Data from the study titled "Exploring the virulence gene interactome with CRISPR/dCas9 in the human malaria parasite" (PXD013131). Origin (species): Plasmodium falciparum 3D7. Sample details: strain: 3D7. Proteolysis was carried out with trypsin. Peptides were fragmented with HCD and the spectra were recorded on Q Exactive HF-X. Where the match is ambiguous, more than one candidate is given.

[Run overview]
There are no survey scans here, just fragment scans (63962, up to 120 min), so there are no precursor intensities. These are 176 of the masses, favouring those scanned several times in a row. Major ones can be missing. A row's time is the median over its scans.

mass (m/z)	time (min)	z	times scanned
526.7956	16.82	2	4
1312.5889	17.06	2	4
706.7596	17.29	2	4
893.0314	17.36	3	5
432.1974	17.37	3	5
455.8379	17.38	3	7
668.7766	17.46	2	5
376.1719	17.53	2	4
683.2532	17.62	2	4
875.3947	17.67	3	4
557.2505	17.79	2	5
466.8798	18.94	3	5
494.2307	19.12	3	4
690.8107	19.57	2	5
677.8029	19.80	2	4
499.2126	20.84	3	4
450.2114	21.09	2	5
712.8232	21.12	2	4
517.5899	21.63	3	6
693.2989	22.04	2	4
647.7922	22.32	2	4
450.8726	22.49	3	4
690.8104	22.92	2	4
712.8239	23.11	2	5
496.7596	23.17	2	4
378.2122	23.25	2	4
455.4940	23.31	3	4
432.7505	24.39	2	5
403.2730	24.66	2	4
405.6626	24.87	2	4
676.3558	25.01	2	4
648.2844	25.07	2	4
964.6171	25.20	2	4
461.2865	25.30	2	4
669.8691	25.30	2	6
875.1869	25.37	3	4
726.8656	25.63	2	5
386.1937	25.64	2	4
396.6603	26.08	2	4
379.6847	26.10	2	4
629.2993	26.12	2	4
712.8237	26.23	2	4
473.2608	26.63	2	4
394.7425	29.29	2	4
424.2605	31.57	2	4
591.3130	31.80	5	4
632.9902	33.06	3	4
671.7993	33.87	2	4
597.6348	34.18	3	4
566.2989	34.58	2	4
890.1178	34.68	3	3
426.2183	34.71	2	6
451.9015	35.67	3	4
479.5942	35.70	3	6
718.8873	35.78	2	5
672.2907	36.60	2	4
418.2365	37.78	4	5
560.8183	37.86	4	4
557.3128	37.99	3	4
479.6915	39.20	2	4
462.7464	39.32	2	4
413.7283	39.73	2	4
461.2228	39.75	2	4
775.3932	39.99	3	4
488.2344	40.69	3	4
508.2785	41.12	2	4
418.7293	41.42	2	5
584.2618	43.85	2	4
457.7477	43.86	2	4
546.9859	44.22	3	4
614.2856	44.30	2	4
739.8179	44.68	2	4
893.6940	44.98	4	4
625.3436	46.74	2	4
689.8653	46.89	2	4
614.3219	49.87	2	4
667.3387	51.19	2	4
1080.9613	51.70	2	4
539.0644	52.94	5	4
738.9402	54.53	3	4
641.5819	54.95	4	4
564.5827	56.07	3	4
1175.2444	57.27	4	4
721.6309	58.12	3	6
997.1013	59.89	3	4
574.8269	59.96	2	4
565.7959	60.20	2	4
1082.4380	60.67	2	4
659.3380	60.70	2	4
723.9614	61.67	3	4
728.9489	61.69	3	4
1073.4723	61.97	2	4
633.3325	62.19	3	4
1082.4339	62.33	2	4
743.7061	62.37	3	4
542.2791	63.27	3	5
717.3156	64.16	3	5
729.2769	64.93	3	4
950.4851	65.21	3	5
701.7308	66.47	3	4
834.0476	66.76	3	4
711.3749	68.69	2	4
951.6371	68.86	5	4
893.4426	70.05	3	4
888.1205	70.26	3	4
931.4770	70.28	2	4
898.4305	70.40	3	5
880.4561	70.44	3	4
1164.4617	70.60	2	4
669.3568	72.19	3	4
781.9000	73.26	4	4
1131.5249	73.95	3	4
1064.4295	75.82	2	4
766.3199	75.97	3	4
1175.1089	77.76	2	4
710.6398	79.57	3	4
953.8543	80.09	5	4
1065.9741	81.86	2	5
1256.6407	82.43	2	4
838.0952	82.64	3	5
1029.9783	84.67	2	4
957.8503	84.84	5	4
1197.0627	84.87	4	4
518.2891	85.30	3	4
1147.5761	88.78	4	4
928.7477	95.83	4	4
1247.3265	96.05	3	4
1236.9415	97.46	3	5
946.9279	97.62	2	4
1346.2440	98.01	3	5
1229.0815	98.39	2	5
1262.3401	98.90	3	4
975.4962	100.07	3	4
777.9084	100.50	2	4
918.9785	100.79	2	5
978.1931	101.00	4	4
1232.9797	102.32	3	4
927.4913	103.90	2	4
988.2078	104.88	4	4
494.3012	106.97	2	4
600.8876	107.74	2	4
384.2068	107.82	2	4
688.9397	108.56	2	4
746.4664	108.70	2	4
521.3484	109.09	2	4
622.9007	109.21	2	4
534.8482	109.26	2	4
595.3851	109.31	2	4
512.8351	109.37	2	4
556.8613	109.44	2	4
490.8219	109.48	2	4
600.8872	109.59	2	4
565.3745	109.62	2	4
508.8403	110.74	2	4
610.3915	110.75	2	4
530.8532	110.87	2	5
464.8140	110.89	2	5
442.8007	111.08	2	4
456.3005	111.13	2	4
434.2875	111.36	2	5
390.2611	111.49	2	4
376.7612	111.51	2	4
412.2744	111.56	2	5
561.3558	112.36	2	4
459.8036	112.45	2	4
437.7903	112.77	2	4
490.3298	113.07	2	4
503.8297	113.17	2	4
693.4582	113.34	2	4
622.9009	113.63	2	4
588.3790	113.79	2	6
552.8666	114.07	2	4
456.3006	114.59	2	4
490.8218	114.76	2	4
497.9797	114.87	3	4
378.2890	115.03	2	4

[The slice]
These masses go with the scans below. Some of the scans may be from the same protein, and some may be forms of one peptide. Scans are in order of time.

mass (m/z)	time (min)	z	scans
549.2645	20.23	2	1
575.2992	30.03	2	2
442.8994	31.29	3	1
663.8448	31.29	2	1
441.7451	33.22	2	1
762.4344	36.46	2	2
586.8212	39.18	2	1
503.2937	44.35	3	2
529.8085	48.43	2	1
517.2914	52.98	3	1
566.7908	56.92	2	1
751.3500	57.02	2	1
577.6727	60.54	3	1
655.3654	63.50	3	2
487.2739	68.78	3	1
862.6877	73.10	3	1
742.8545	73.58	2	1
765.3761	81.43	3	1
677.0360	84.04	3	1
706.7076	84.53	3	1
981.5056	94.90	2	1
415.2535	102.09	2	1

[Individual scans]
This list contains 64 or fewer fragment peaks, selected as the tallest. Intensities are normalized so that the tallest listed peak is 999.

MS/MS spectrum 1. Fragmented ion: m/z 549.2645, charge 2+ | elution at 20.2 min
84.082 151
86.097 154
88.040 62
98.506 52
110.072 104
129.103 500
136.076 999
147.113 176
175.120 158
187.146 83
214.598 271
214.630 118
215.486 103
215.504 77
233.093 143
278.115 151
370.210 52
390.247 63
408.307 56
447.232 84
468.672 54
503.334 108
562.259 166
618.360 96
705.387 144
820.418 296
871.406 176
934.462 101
Match: YNDSDLSKR
Probability correct: 0.99
Source protein: RNA-binding protein, putative (PF3D7_1004400, Q8IJZ3)
Assigned peaks:
mz,ion
175.120,y1+
390.247,y3+
503.334,y4+
618.360,y5+
705.387,y6+
820.418,y7+
934.462,y8+
278.115,b2+
84.082,K-NH3 immonium
86.097,L/I immonium
88.040,D immonium
136.076,Y immonium

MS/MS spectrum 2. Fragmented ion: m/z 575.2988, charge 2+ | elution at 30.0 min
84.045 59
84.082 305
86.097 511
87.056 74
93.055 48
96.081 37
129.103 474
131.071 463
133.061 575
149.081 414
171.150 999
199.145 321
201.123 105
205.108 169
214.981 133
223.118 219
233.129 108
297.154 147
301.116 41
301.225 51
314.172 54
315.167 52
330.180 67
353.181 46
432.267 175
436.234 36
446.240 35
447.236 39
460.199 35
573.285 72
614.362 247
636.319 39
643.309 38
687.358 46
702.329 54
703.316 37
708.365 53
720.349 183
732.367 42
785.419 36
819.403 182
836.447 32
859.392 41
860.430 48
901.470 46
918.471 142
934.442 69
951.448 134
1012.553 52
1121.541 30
Match: VVDQSNKFVN
Probability correct: 0.99
Source protein: RuvB-like helicase (PF3D7_1106000, Q8IIU3)
Assigned peaks:
mz,ion
133.061,y1+
708.365,y6+
951.448,y8+
199.145,b2+
314.172,b3+
643.309,b6+
918.471,b8+
819.403,y7-NH3+
171.150,a2+
330.180,int SNK
84.045,Q-NH3 immonium
84.082,K-NH3 immonium
87.056,N immonium

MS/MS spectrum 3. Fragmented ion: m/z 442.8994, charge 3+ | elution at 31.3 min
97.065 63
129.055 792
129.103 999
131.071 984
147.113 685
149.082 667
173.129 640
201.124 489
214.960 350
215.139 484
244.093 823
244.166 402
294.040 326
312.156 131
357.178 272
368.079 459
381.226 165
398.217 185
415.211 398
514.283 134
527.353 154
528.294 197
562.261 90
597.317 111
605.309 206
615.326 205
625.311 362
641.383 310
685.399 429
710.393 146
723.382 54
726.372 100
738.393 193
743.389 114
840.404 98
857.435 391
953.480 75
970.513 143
Match: IDQINQTVHMK
Probability correct: 0.99
Source protein: Eukaryotic translation initiation factor 3 subunit M (PF3D7_0418200, Q8I1Q5)
Assigned peaks:
mz,ion
147.113,y1+
415.211,y3+
514.283,y4+
615.326,y5+
743.389,y6+
857.435,y7+
970.513,y8+
357.178,b3+
129.103,y1-H2O+
597.317,y5-H2O+
726.372,y6-NH3+
840.404,y7-NH3+
953.480,y8-NH3+
201.124,a2+

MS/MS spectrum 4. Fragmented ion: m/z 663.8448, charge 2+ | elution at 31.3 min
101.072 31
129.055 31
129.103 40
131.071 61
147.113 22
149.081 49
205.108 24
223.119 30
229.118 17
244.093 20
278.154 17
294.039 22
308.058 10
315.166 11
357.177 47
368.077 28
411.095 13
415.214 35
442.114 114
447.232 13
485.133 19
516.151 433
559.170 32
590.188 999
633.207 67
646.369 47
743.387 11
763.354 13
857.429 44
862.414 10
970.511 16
Same neutral mass as scan 3, in a different charge state and at about the same time. Recurring here: scan 3's b3+, y1+, y3+, y6+, y7+ and y8+.
Match: IDQINQTVHMK
Probability correct: 0.90
Source protein: Eukaryotic translation initiation factor 3 subunit M (PF3D7_0418200, Q8I1Q5)
Assigned peaks:
mz,ion
147.113,y1+
278.154,y2+
415.214,y3+
743.387,y6+
857.429,y7+
970.511,y8+
229.118,b2+
357.177,b3+
129.103,y1-H2O+
101.072,Q immonium

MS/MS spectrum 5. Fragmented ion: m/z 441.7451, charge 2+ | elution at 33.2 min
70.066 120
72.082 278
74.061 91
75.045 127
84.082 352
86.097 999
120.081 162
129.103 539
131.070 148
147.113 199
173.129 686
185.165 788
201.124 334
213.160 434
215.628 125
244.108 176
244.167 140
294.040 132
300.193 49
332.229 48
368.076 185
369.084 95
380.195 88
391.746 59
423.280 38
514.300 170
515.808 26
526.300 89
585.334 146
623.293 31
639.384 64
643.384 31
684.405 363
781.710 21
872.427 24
Match: GWIHELK
Probability correct: 0.65
Source protein: Ras-related protein Rab-5C (PF3D7_0106800, Q8I274), if the peptide is right
Assigned peaks:
mz,ion
147.113,y1+
526.300,y4+
639.384,y5+
244.108,b2+
623.293,b5+
129.103,y1-H2O+
380.195,int IHE
84.082,K-NH3 immonium
86.097,L/I immonium

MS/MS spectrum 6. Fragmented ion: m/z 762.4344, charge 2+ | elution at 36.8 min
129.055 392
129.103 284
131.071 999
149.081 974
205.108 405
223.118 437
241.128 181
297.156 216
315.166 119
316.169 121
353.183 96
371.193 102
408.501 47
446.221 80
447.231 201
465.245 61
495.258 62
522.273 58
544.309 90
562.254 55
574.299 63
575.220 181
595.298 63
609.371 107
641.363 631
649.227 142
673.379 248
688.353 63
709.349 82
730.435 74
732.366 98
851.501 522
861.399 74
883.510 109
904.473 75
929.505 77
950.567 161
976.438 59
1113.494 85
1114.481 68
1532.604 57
Match: ALM(+15.99)NKVPLPPTAQK
Probability correct: 0.90
Source protein: Histone H2A (PF3D7_0320900, O97320)
Assigned peaks:
mz,ion
544.309,y5+
641.363,y6+
851.501,y8+
950.567,y9+
574.299,b5+
673.379,b6+
883.510,b8+
129.103,y1-H2O+
609.371,b6-CH4SO+
730.435,p-CH4SO++
495.258,int PPTAQ

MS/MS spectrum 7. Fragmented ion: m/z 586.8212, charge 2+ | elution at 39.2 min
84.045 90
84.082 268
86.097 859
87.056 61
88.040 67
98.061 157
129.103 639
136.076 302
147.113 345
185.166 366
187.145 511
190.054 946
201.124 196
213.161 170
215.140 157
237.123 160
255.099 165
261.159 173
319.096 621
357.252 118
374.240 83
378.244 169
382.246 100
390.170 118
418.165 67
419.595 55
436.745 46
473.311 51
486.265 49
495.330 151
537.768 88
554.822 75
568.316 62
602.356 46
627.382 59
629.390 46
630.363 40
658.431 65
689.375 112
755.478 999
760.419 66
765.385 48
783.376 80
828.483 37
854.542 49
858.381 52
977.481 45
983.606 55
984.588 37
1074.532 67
Match: (+42.01)-M(+15.99)EVPGKVIGGK
Probability correct: 0.99
Source protein: Histone H2A (PF3D7_0320900, O97320)
Assigned peaks:
mz,ion
147.113,y1+
261.159,y3+
374.240,y4+
473.311,y5+
658.431,y7+
755.478,y8+
378.244,y8++
854.542,y9+
190.054,b1+
319.096,b2+
418.165,b3+
129.103,y1-H2O+
255.099,b2-CH4SO+
390.170,a3+
554.822,p-CH4SO++
185.166,int VI-CO
213.161,int VI
382.246,int VPGK
495.330,int PGKVI
84.045,E-H2O immonium
84.082,K-NH3 immonium
86.097,L/I immonium

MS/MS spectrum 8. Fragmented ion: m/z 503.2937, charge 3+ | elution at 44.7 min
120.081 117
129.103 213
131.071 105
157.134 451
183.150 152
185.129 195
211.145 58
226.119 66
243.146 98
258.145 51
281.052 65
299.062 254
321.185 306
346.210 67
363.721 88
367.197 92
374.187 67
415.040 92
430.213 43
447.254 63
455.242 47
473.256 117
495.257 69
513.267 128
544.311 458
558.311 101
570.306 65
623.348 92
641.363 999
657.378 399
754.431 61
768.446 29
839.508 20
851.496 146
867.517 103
Against scan 6, this peptide measures about 15.99 Da lighter. Shared peaks include scan 6's y5+, y6+ and y8+. Moved by the same mass: scan 6's b5+ to 558.311, b6+ to 657.378, b8+ to 867.517.
Match: ALMNKVPLPPTAQK
Probability correct: 0.99
Source protein: Histone H2A (PF3D7_0320900, O97320)
Assigned peaks:
mz,ion
346.210,y3+
447.254,y4+
544.311,y5+
641.363,y6+
321.185,y6++
851.496,y8+
185.129,b2+
430.213,b4+
558.311,b5+
657.378,b6+
754.431,b7+
867.517,b8+
129.103,y1-H2O+
258.145,y2-NH3+
623.348,y6-H2O+
157.134,a2+
183.150,int PL-CO
211.145,int PL
243.146,int NK
367.197,int PPTA
374.187,int MNK
473.256,int MNKV
495.257,int PPTAQ

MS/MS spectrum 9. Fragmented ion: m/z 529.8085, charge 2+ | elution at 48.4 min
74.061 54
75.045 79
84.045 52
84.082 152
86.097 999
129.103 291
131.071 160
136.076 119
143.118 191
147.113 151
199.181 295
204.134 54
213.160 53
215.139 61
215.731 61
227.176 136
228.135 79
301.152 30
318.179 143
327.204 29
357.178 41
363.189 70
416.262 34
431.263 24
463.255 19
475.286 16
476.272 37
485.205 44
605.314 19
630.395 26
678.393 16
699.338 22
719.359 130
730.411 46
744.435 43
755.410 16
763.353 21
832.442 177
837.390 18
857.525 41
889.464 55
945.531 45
Match: ILLNEISEK
Probability correct: 0.99
Source protein: Structural maintenance of chromosomes protein 1, putative (PF3D7_1130700, Q8II57)
Assigned peaks:
mz,ion
147.113,y1+
363.189,y3+
476.272,y4+
605.314,y5+
719.359,y6+
832.442,y7+
945.531,y8+
227.176,b2+
129.103,y1-H2O+
199.181,a2+
228.135,int LN
357.178,int LNE
84.045,E-H2O immonium
84.082,K-NH3 immonium
86.097,L/I immonium

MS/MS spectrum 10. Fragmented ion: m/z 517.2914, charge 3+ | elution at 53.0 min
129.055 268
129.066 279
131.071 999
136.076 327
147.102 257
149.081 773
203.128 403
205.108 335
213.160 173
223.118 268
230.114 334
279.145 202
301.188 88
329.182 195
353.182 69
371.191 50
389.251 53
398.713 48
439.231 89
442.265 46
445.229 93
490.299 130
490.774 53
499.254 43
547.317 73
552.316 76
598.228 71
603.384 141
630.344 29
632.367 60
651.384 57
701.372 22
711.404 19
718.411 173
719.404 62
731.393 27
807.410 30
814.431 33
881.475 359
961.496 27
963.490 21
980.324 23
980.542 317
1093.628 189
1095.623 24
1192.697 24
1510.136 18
Match: GASAAVIVYDITNKK
Probability correct: 0.99
Source protein: Ras-related protein Rab-5C (PF3D7_0106800, Q8I274)
Assigned peaks:
mz,ion
389.251,y3+
490.299,y4+
603.384,y5+
718.411,y6+
881.475,y7+
980.542,y8+
490.774,y8++
1093.628,y9+
547.317,y9++
1192.697,y10+
632.367,y11++
711.404,y13++
129.066,b2+
439.231,b6-H2O+
552.316,b7-H2O+
651.384,b8-H2O+
230.114,int ASA
329.182,int ITN
136.076,Y immonium

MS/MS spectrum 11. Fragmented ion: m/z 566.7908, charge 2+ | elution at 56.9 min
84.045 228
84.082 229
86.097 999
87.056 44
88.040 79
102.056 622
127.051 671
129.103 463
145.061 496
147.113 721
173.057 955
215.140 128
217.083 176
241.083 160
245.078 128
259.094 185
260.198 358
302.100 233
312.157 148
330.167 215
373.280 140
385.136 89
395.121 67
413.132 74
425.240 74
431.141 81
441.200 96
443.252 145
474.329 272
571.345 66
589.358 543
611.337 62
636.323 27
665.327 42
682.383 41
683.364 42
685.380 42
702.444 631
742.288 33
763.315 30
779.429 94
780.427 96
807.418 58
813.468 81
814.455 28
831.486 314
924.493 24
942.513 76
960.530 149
Match: GDEELDTLIK
Probability correct: 0.99
Source protein: Histone H2A (PF3D7_0320900, O97320)
Assigned peaks:
mz,ion
147.113,y1+
260.198,y2+
373.280,y3+
474.329,y4+
589.358,y5+
702.444,y6+
831.486,y7+
960.530,y8+
173.057,b2+
302.100,b3+
431.141,b4+
129.103,y1-H2O+
571.345,y5-H2O+
813.468,y7-H2O+
814.455,y7-NH3+
942.513,y8-H2O+
413.132,b4-H2O+
742.288,b7-H2O+
145.061,a2+
215.140,int TL
217.083,int DT
241.083,int EE-H2O
245.078,int DE
259.094,int EE
312.157,int LDT-H2O
330.167,int LDT
443.252,int LDTL
84.045,E-H2O immonium
84.082,K-NH3 immonium
86.097,L/I immonium
88.040,D immonium
102.056,E immonium

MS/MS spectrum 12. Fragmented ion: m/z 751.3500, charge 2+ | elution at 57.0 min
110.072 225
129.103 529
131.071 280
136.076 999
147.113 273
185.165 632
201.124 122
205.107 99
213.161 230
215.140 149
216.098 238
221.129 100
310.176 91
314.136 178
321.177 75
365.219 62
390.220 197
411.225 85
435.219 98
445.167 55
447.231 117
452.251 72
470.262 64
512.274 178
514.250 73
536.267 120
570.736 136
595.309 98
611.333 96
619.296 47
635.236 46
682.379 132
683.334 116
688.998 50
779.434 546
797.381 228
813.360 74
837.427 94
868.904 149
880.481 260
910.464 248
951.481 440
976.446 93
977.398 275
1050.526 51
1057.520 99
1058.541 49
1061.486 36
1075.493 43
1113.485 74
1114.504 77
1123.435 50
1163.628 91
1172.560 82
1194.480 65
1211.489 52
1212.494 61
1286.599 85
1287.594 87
Match: TNNDFLNFTNSSK
Probability correct: 0.99
Source protein: Deubiquitinating enzyme MINDY-3/4 conserved domain-containing protein (PF3D7_0630600, C6KTE1)
Assigned peaks:
mz,ion
147.113,y1+
321.177,y3+
435.219,y4+
536.267,y5+
683.334,y6+
797.381,y7+
910.464,y8+
1057.520,y9+
1172.560,y10+
1286.599,y11+
216.098,b2+
445.167,b4+
129.103,y1-H2O+
1287.594,y11+ isotope

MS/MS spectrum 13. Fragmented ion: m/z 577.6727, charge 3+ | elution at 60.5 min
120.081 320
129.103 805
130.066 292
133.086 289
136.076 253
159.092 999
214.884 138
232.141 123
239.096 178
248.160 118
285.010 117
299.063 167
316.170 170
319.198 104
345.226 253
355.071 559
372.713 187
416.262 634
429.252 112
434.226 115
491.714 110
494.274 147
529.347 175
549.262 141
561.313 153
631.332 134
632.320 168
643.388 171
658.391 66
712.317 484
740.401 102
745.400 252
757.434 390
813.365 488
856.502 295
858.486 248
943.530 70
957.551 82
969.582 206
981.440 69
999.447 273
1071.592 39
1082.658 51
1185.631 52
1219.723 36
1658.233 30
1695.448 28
Match: QGVVQHLLVNNLAIGR
Probability correct: 0.99
Source protein: 2-Cys peroxiredoxin (tpx1, Q9N699)
Assigned peaks:
mz,ion
232.141,y2+
345.226,y3+
416.262,y4+
529.347,y5+
643.388,y6+
757.434,y7+
856.502,y8+
969.582,y9+
1082.658,y10+
1219.723,y11+
740.401,y7-NH3+
494.274,b5-H2O+
631.332,b6-H2O+
632.320,b6-NH3+
316.170,b6-H2O++
745.400,b7-NH3+
372.713,b7-H2O++
858.486,b8-NH3+
429.252,b8-H2O++
957.551,b9-NH3+
1071.592,b10-NH3+
1185.631,b11-NH3+

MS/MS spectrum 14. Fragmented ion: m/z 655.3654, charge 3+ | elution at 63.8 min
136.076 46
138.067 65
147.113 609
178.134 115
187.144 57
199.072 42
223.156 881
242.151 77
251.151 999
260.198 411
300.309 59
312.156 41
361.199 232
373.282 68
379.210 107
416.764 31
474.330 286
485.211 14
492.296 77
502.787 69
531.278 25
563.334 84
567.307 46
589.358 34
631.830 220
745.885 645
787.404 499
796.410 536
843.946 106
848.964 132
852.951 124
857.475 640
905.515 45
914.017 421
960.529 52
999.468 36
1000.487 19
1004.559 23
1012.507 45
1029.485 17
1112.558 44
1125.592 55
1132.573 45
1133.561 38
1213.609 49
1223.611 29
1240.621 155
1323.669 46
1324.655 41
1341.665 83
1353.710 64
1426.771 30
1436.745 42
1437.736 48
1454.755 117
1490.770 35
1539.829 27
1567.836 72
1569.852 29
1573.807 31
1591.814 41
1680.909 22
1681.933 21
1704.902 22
Against scan 11, the neutral mass is about 831.51 Da heavier. Recurring here: scan 11's y1+, y2+, y3+, y4+, y5+ and y8+. Shifted by that mass: that scan's b2+ to 1004.559 (b9+ here).
Match: HLQLAIRGDEELDTLIK
Probability correct: 0.99
Source protein: Histone H2A (PF3D7_0320900, O97320)
Assigned peaks:
mz,ion
147.113,y1+
260.198,y2+
373.282,y3+
187.144,y3++
474.330,y4+
589.358,y5+
960.529,y8+
1132.573,y10+
857.475,y15++
914.017,y16++
251.151,b2+
379.210,b3+
492.296,b4+
563.334,b5+
416.764,b7++
1004.559,b9+
502.787,b9++
567.307,b10++
631.830,b11++
1490.770,b13+
745.885,b13++
1591.814,b14+
796.410,b14++
1704.902,b15+
852.951,b15++
848.964,y15-NH3++
361.199,b3-H2O+
1573.807,b14-H2O+
787.404,b14-H2O++
843.946,b15-H2O++
223.156,a2+
242.151,int LQ

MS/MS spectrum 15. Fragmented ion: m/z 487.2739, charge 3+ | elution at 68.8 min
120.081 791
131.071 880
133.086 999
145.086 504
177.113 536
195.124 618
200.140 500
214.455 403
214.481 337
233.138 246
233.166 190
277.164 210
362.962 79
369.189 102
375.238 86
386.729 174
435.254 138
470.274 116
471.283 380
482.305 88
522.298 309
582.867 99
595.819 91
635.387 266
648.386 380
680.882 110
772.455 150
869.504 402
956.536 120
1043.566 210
Match: VGLFSSPHIFSLR
Probability correct: 0.99
Source protein: Dihydrofolate synthase/folylpolyglutamate synthase (PF3D7_1324800, Q8IE69)
Assigned peaks:
mz,ion
375.238,y3+
522.298,y4+
635.387,y5+
772.455,y6+
386.729,y6++
869.504,y7+
435.254,y7++
956.536,y8+
1043.566,y9+
595.819,y10++
680.882,y12++
120.081,F immonium

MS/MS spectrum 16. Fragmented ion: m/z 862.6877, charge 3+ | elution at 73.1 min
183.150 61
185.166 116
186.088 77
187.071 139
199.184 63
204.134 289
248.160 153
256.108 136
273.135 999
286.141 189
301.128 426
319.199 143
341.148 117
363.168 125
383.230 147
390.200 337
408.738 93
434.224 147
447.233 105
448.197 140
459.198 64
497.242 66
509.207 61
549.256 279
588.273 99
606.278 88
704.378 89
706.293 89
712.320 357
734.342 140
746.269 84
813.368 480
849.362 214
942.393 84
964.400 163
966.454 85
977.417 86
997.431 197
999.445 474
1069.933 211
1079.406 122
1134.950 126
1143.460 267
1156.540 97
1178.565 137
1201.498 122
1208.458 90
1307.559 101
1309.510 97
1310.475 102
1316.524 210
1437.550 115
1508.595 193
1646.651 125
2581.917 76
Match: NWFTNFMHAQTEDDDQTDGEGK
Probability correct: 0.99
Source protein: Membrane associated histidine-rich protein 1 (PF3D7_1370300, C0H5L9)
Assigned peaks:
mz,ion
204.134,y2+
390.200,y4+
606.278,y6+
734.342,y7+
849.362,y8+
964.400,y9+
1079.406,y10+
1208.458,y11+
1309.510,y12+
1437.550,y13+
1508.595,y14+
1069.933,y19++
1143.460,y20++
301.128,b2+
448.197,b3+
549.256,b4+
588.273,y6-H2O+
1134.950,y20-NH3++
273.135,a2+
187.071,int GE
363.168,int FTN

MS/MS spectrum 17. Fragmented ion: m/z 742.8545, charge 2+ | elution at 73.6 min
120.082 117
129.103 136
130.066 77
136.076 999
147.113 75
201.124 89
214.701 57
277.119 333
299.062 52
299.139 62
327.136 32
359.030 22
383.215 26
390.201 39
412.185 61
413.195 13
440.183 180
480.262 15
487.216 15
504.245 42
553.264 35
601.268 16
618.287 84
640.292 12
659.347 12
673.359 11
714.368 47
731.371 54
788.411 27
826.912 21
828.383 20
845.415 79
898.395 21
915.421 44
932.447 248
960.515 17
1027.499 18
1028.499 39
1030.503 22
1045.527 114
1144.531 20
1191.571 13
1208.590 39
Match: (+42.01)-AYYLSNLNNNEK
Probability correct: 0.99
Source protein: Ras-related protein Rab-5C (PF3D7_0106800, Q8I274)
Assigned peaks:
mz,ion
147.113,y1+
390.201,y3+
504.245,y4+
618.287,y5+
731.371,y6+
845.415,y7+
932.447,y8+
1045.527,y9+
1208.590,y10+
277.119,b2+
440.183,b3+
553.264,b4+
129.103,y1-H2O+
487.216,y4-NH3+
828.383,y7-NH3+
915.421,y8-NH3+
1028.499,y9-NH3+
1191.571,y10-NH3+
412.185,a3+
201.124,int LS
299.139,int YY-CO
327.136,int YY
136.076,Y immonium

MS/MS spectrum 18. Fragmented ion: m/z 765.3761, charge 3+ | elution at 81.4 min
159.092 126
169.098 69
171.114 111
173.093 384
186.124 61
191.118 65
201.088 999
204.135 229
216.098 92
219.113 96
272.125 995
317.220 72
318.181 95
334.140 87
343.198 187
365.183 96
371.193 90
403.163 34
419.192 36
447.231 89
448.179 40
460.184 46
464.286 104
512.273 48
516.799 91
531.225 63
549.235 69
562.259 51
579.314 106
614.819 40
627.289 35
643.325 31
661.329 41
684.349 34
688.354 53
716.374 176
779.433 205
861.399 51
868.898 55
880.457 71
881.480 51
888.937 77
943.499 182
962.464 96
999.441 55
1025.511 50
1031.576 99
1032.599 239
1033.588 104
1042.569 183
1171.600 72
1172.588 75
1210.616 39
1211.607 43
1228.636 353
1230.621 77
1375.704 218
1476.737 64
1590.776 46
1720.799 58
Match: AEAVFADNTFGEVNLHDFIGK
Probability correct: 0.99
Source protein: 2-Cys peroxiredoxin (tpx1, Q9N699)
Assigned peaks:
mz,ion
204.135,y2+
317.220,y3+
464.286,y4+
579.314,y5+
716.374,y6+
943.499,y8+
1042.569,y9+
1171.600,y10+
1228.636,y11+
614.819,y11++
1375.704,y12+
688.354,y12++
1476.737,y13+
1590.776,y14+
888.937,y16++
962.464,y17++
201.088,b2+
272.125,b3+
371.193,b4+
186.124,y2-H2O+
1210.616,y11-H2O+
1211.607,y11-NH3+
173.093,a2+
343.198,a4+
171.114,int AV
191.118,int FA-CO
216.098,int NT
219.113,int FA
318.181,int AVF
334.140,int FAD

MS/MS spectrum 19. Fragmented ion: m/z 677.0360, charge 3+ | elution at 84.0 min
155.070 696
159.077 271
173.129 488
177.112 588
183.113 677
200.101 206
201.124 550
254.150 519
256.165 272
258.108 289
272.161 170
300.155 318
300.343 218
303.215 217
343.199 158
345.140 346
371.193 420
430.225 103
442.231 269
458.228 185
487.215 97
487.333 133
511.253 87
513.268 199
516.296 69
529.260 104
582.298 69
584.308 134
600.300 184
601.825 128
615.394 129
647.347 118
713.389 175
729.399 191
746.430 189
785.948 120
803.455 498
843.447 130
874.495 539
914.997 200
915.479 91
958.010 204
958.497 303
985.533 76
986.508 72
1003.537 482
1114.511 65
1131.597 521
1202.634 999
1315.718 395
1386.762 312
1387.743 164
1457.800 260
Match: ISAADIAAIAQEAGMQAIRK isolated at M+1
Probability correct: 0.99
Source protein: 26S protease regulatory subunit 6B, putative (PF3D7_0413600, Q8I1V1)
Assigned peaks:
mz,ion
303.215,y2+
487.333,y4+
615.394,y5+
746.430,y6+
803.455,y7+
874.495,y8+
1003.537,y9+
1131.597,y10+
1202.634,y11+
601.825,y11++
1315.718,y12+
1386.762,y13+
1457.800,y14+
729.399,y14++
785.948,y15++
843.447,y16++
958.010,y19++
201.124,b2+
272.161,b3+
343.199,b4+
458.228,b5+
713.389,b8+
985.533,y9-H2O+
986.508,y9-NH3+
183.113,b2-H2O+
254.150,b3-H2O+
173.129,a2+
159.077,int SA
256.165,int IAA
258.108,int QE
300.155,int ADI
345.140,int SAAD
371.193,int AADI
442.231,int IAQE

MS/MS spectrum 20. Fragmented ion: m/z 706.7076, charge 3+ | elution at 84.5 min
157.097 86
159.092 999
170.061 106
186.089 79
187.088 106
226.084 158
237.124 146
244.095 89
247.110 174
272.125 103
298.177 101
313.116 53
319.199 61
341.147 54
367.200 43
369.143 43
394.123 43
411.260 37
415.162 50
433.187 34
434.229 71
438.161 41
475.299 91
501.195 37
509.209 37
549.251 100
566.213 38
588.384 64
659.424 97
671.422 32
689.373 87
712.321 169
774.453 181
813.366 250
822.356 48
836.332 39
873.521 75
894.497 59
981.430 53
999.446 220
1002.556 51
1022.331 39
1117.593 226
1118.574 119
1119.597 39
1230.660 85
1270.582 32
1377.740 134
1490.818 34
Match: ENSPSIIFIDEVDAIATKR
Probability correct: 0.99
Source protein: 26S protease regulatory subunit 6B, putative (PF3D7_0413600, Q8I1V1)
Assigned peaks:
mz,ion
475.299,y4+
588.384,y5+
659.424,y6+
774.453,y7+
873.521,y8+
1002.556,y9+
1117.593,y10+
1230.660,y11+
1377.740,y12+
689.373,y12++
1490.818,y13+
894.497,y16++
244.095,b2+
226.084,b2-H2O+
313.116,b3-H2O+
272.125,int SPS
298.177,int PSI
411.260,int PSII

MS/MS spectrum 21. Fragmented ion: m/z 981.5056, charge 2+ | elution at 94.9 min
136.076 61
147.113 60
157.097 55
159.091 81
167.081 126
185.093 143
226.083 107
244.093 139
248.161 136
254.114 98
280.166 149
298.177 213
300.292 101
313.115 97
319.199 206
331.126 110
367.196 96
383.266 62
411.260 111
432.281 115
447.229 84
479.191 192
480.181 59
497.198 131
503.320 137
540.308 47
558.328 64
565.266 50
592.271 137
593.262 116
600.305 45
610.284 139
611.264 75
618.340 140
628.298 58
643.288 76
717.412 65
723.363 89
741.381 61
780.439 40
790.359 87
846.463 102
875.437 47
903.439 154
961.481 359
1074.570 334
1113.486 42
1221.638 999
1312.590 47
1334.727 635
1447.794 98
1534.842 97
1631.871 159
Compared with scan 20, this peptide measures about 156.10 Da lighter. Recurring here: scan 20's b2+. Shifted by that mass: that scan's y4+ to 319.199 (y3+ here), y5+ to 432.281 (y4+ here), y6+ to 503.320 (y5+ here), y7+ to 618.340 (y6+ here), y8+ to 717.412 (y7+ here).
Match: ENSPSIIFIDEVDAIATK
Probability correct: 0.99
Source protein: 26S protease regulatory subunit 6B, putative (PF3D7_0413600, Q8I1V1)
Assigned peaks:
mz,ion
147.113,y1+
248.161,y2+
319.199,y3+
432.281,y4+
503.320,y5+
618.340,y6+
717.412,y7+
846.463,y8+
961.481,y9+
1074.570,y10+
1221.638,y11+
1334.727,y12+
1447.794,y13+
1534.842,y14+
1631.871,y15+
244.093,b2+
331.126,b3+
628.298,b6+
741.381,b7+
226.083,b2-H2O+
313.115,b3-H2O+
497.198,b5-H2O+
610.284,b6-H2O+
611.264,b6-NH3+
723.363,b7-H2O+
157.097,int SP-CO
167.081,int SP-H2O
185.093,int SP
280.166,int PSI-H2O
298.177,int PSI
411.260,int PSII
558.328,int PSIIF

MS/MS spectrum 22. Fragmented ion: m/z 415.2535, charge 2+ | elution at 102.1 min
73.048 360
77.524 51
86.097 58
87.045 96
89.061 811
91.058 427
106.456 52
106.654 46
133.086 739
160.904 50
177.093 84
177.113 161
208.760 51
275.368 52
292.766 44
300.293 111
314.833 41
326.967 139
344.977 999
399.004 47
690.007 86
Match: unidentified

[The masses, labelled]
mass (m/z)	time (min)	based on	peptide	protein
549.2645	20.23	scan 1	YNDSDLSKR	RNA-binding protein, putative (Q8IJZ3)
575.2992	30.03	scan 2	VVDQSNKFVN	RuvB-like helicase (Q8IIU3)
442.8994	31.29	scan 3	IDQINQTVHMK	Eukaryotic translation initiation factor 3 subunit M (Q8I1Q5)
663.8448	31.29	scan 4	IDQINQTVHMK	Eukaryotic translation initiation factor 3 subunit M (Q8I1Q5)
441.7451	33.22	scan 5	GWIHELK (uncertain)	Ras-related protein Rab-5C (Q8I274), if the peptide is right
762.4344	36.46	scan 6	ALM(+15.99)NKVPLPPTAQK	Histone H2A (O97320)
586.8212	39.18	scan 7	(+42.01)-M(+15.99)EVPGKVIGGK	Histone H2A (O97320)
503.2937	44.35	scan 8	ALMNKVPLPPTAQK	Histone H2A (O97320)
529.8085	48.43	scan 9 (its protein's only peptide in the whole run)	ILLNEISEK	Structural maintenance of chromosomes protein 1, putative (Q8II57) (rests on one peptide)
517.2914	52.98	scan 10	GASAAVIVYDITNKK	Ras-related protein Rab-5C (Q8I274)
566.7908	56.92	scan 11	GDEELDTLIK	Histone H2A (O97320)
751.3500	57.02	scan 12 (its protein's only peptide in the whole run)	TNNDFLNFTNSSK	Deubiquitinating enzyme MINDY-3/4 conserved domain-containing protein (C6KTE1) (rests on one peptide)
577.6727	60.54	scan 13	QGVVQHLLVNNLAIGR	tpx1
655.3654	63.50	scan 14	HLQLAIRGDEELDTLIK	Histone H2A (O97320)
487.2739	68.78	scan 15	VGLFSSPHIFSLR	Dihydrofolate synthase/folylpolyglutamate synthase (Q8IE69)
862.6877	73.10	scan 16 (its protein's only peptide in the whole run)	NWFTNFMHAQTEDDDQTDGEGK	Membrane associated histidine-rich protein 1 (C0H5L9) (rests on one peptide)
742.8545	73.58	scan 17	(+42.01)-AYYLSNLNNNEK	Ras-related protein Rab-5C (Q8I274)
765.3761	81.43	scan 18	AEAVFADNTFGEVNLHDFIGK	tpx1
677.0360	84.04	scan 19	ISAADIAAIAQEAGMQAIRK isolated at M+1	26S protease regulatory subunit 6B, putative (Q8I1V1)
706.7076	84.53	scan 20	ENSPSIIFIDEVDAIATKR	26S protease regulatory subunit 6B, putative (Q8I1V1)
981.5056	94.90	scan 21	ENSPSIIFIDEVDAIATK	26S protease regulatory subunit 6B, putative (Q8I1V1)
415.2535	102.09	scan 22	unassigned	-

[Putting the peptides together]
- Scans 6, 7, 8, 11 and 14: 4 peptides of Histone H2A (PF3D7_0320900, O97320). These scans cover residues 1-11, 109-125 and 140-153 of its 158 residues.
- Scans 10 and 17: 2 peptides of Ras-related protein Rab-5C (PF3D7_0106800, Q8I274). These scans cover residues 2-13 and 99-113 of its 214 residues. Scan 5 may belong here too.
- Scans 13 and 18: 2 peptides of 2-Cys peroxiredoxin (tpx1, Q9N699). These scans cover residues 14-34 and 133-148 of its 195 residues.
- Scans 19, 20 and 21: 3 peptides of 26S protease regulatory subunit 6B, putative (PF3D7_0413600, Q8I1V1). These scans cover residues 229-247 and 343-362 of its 392 residues.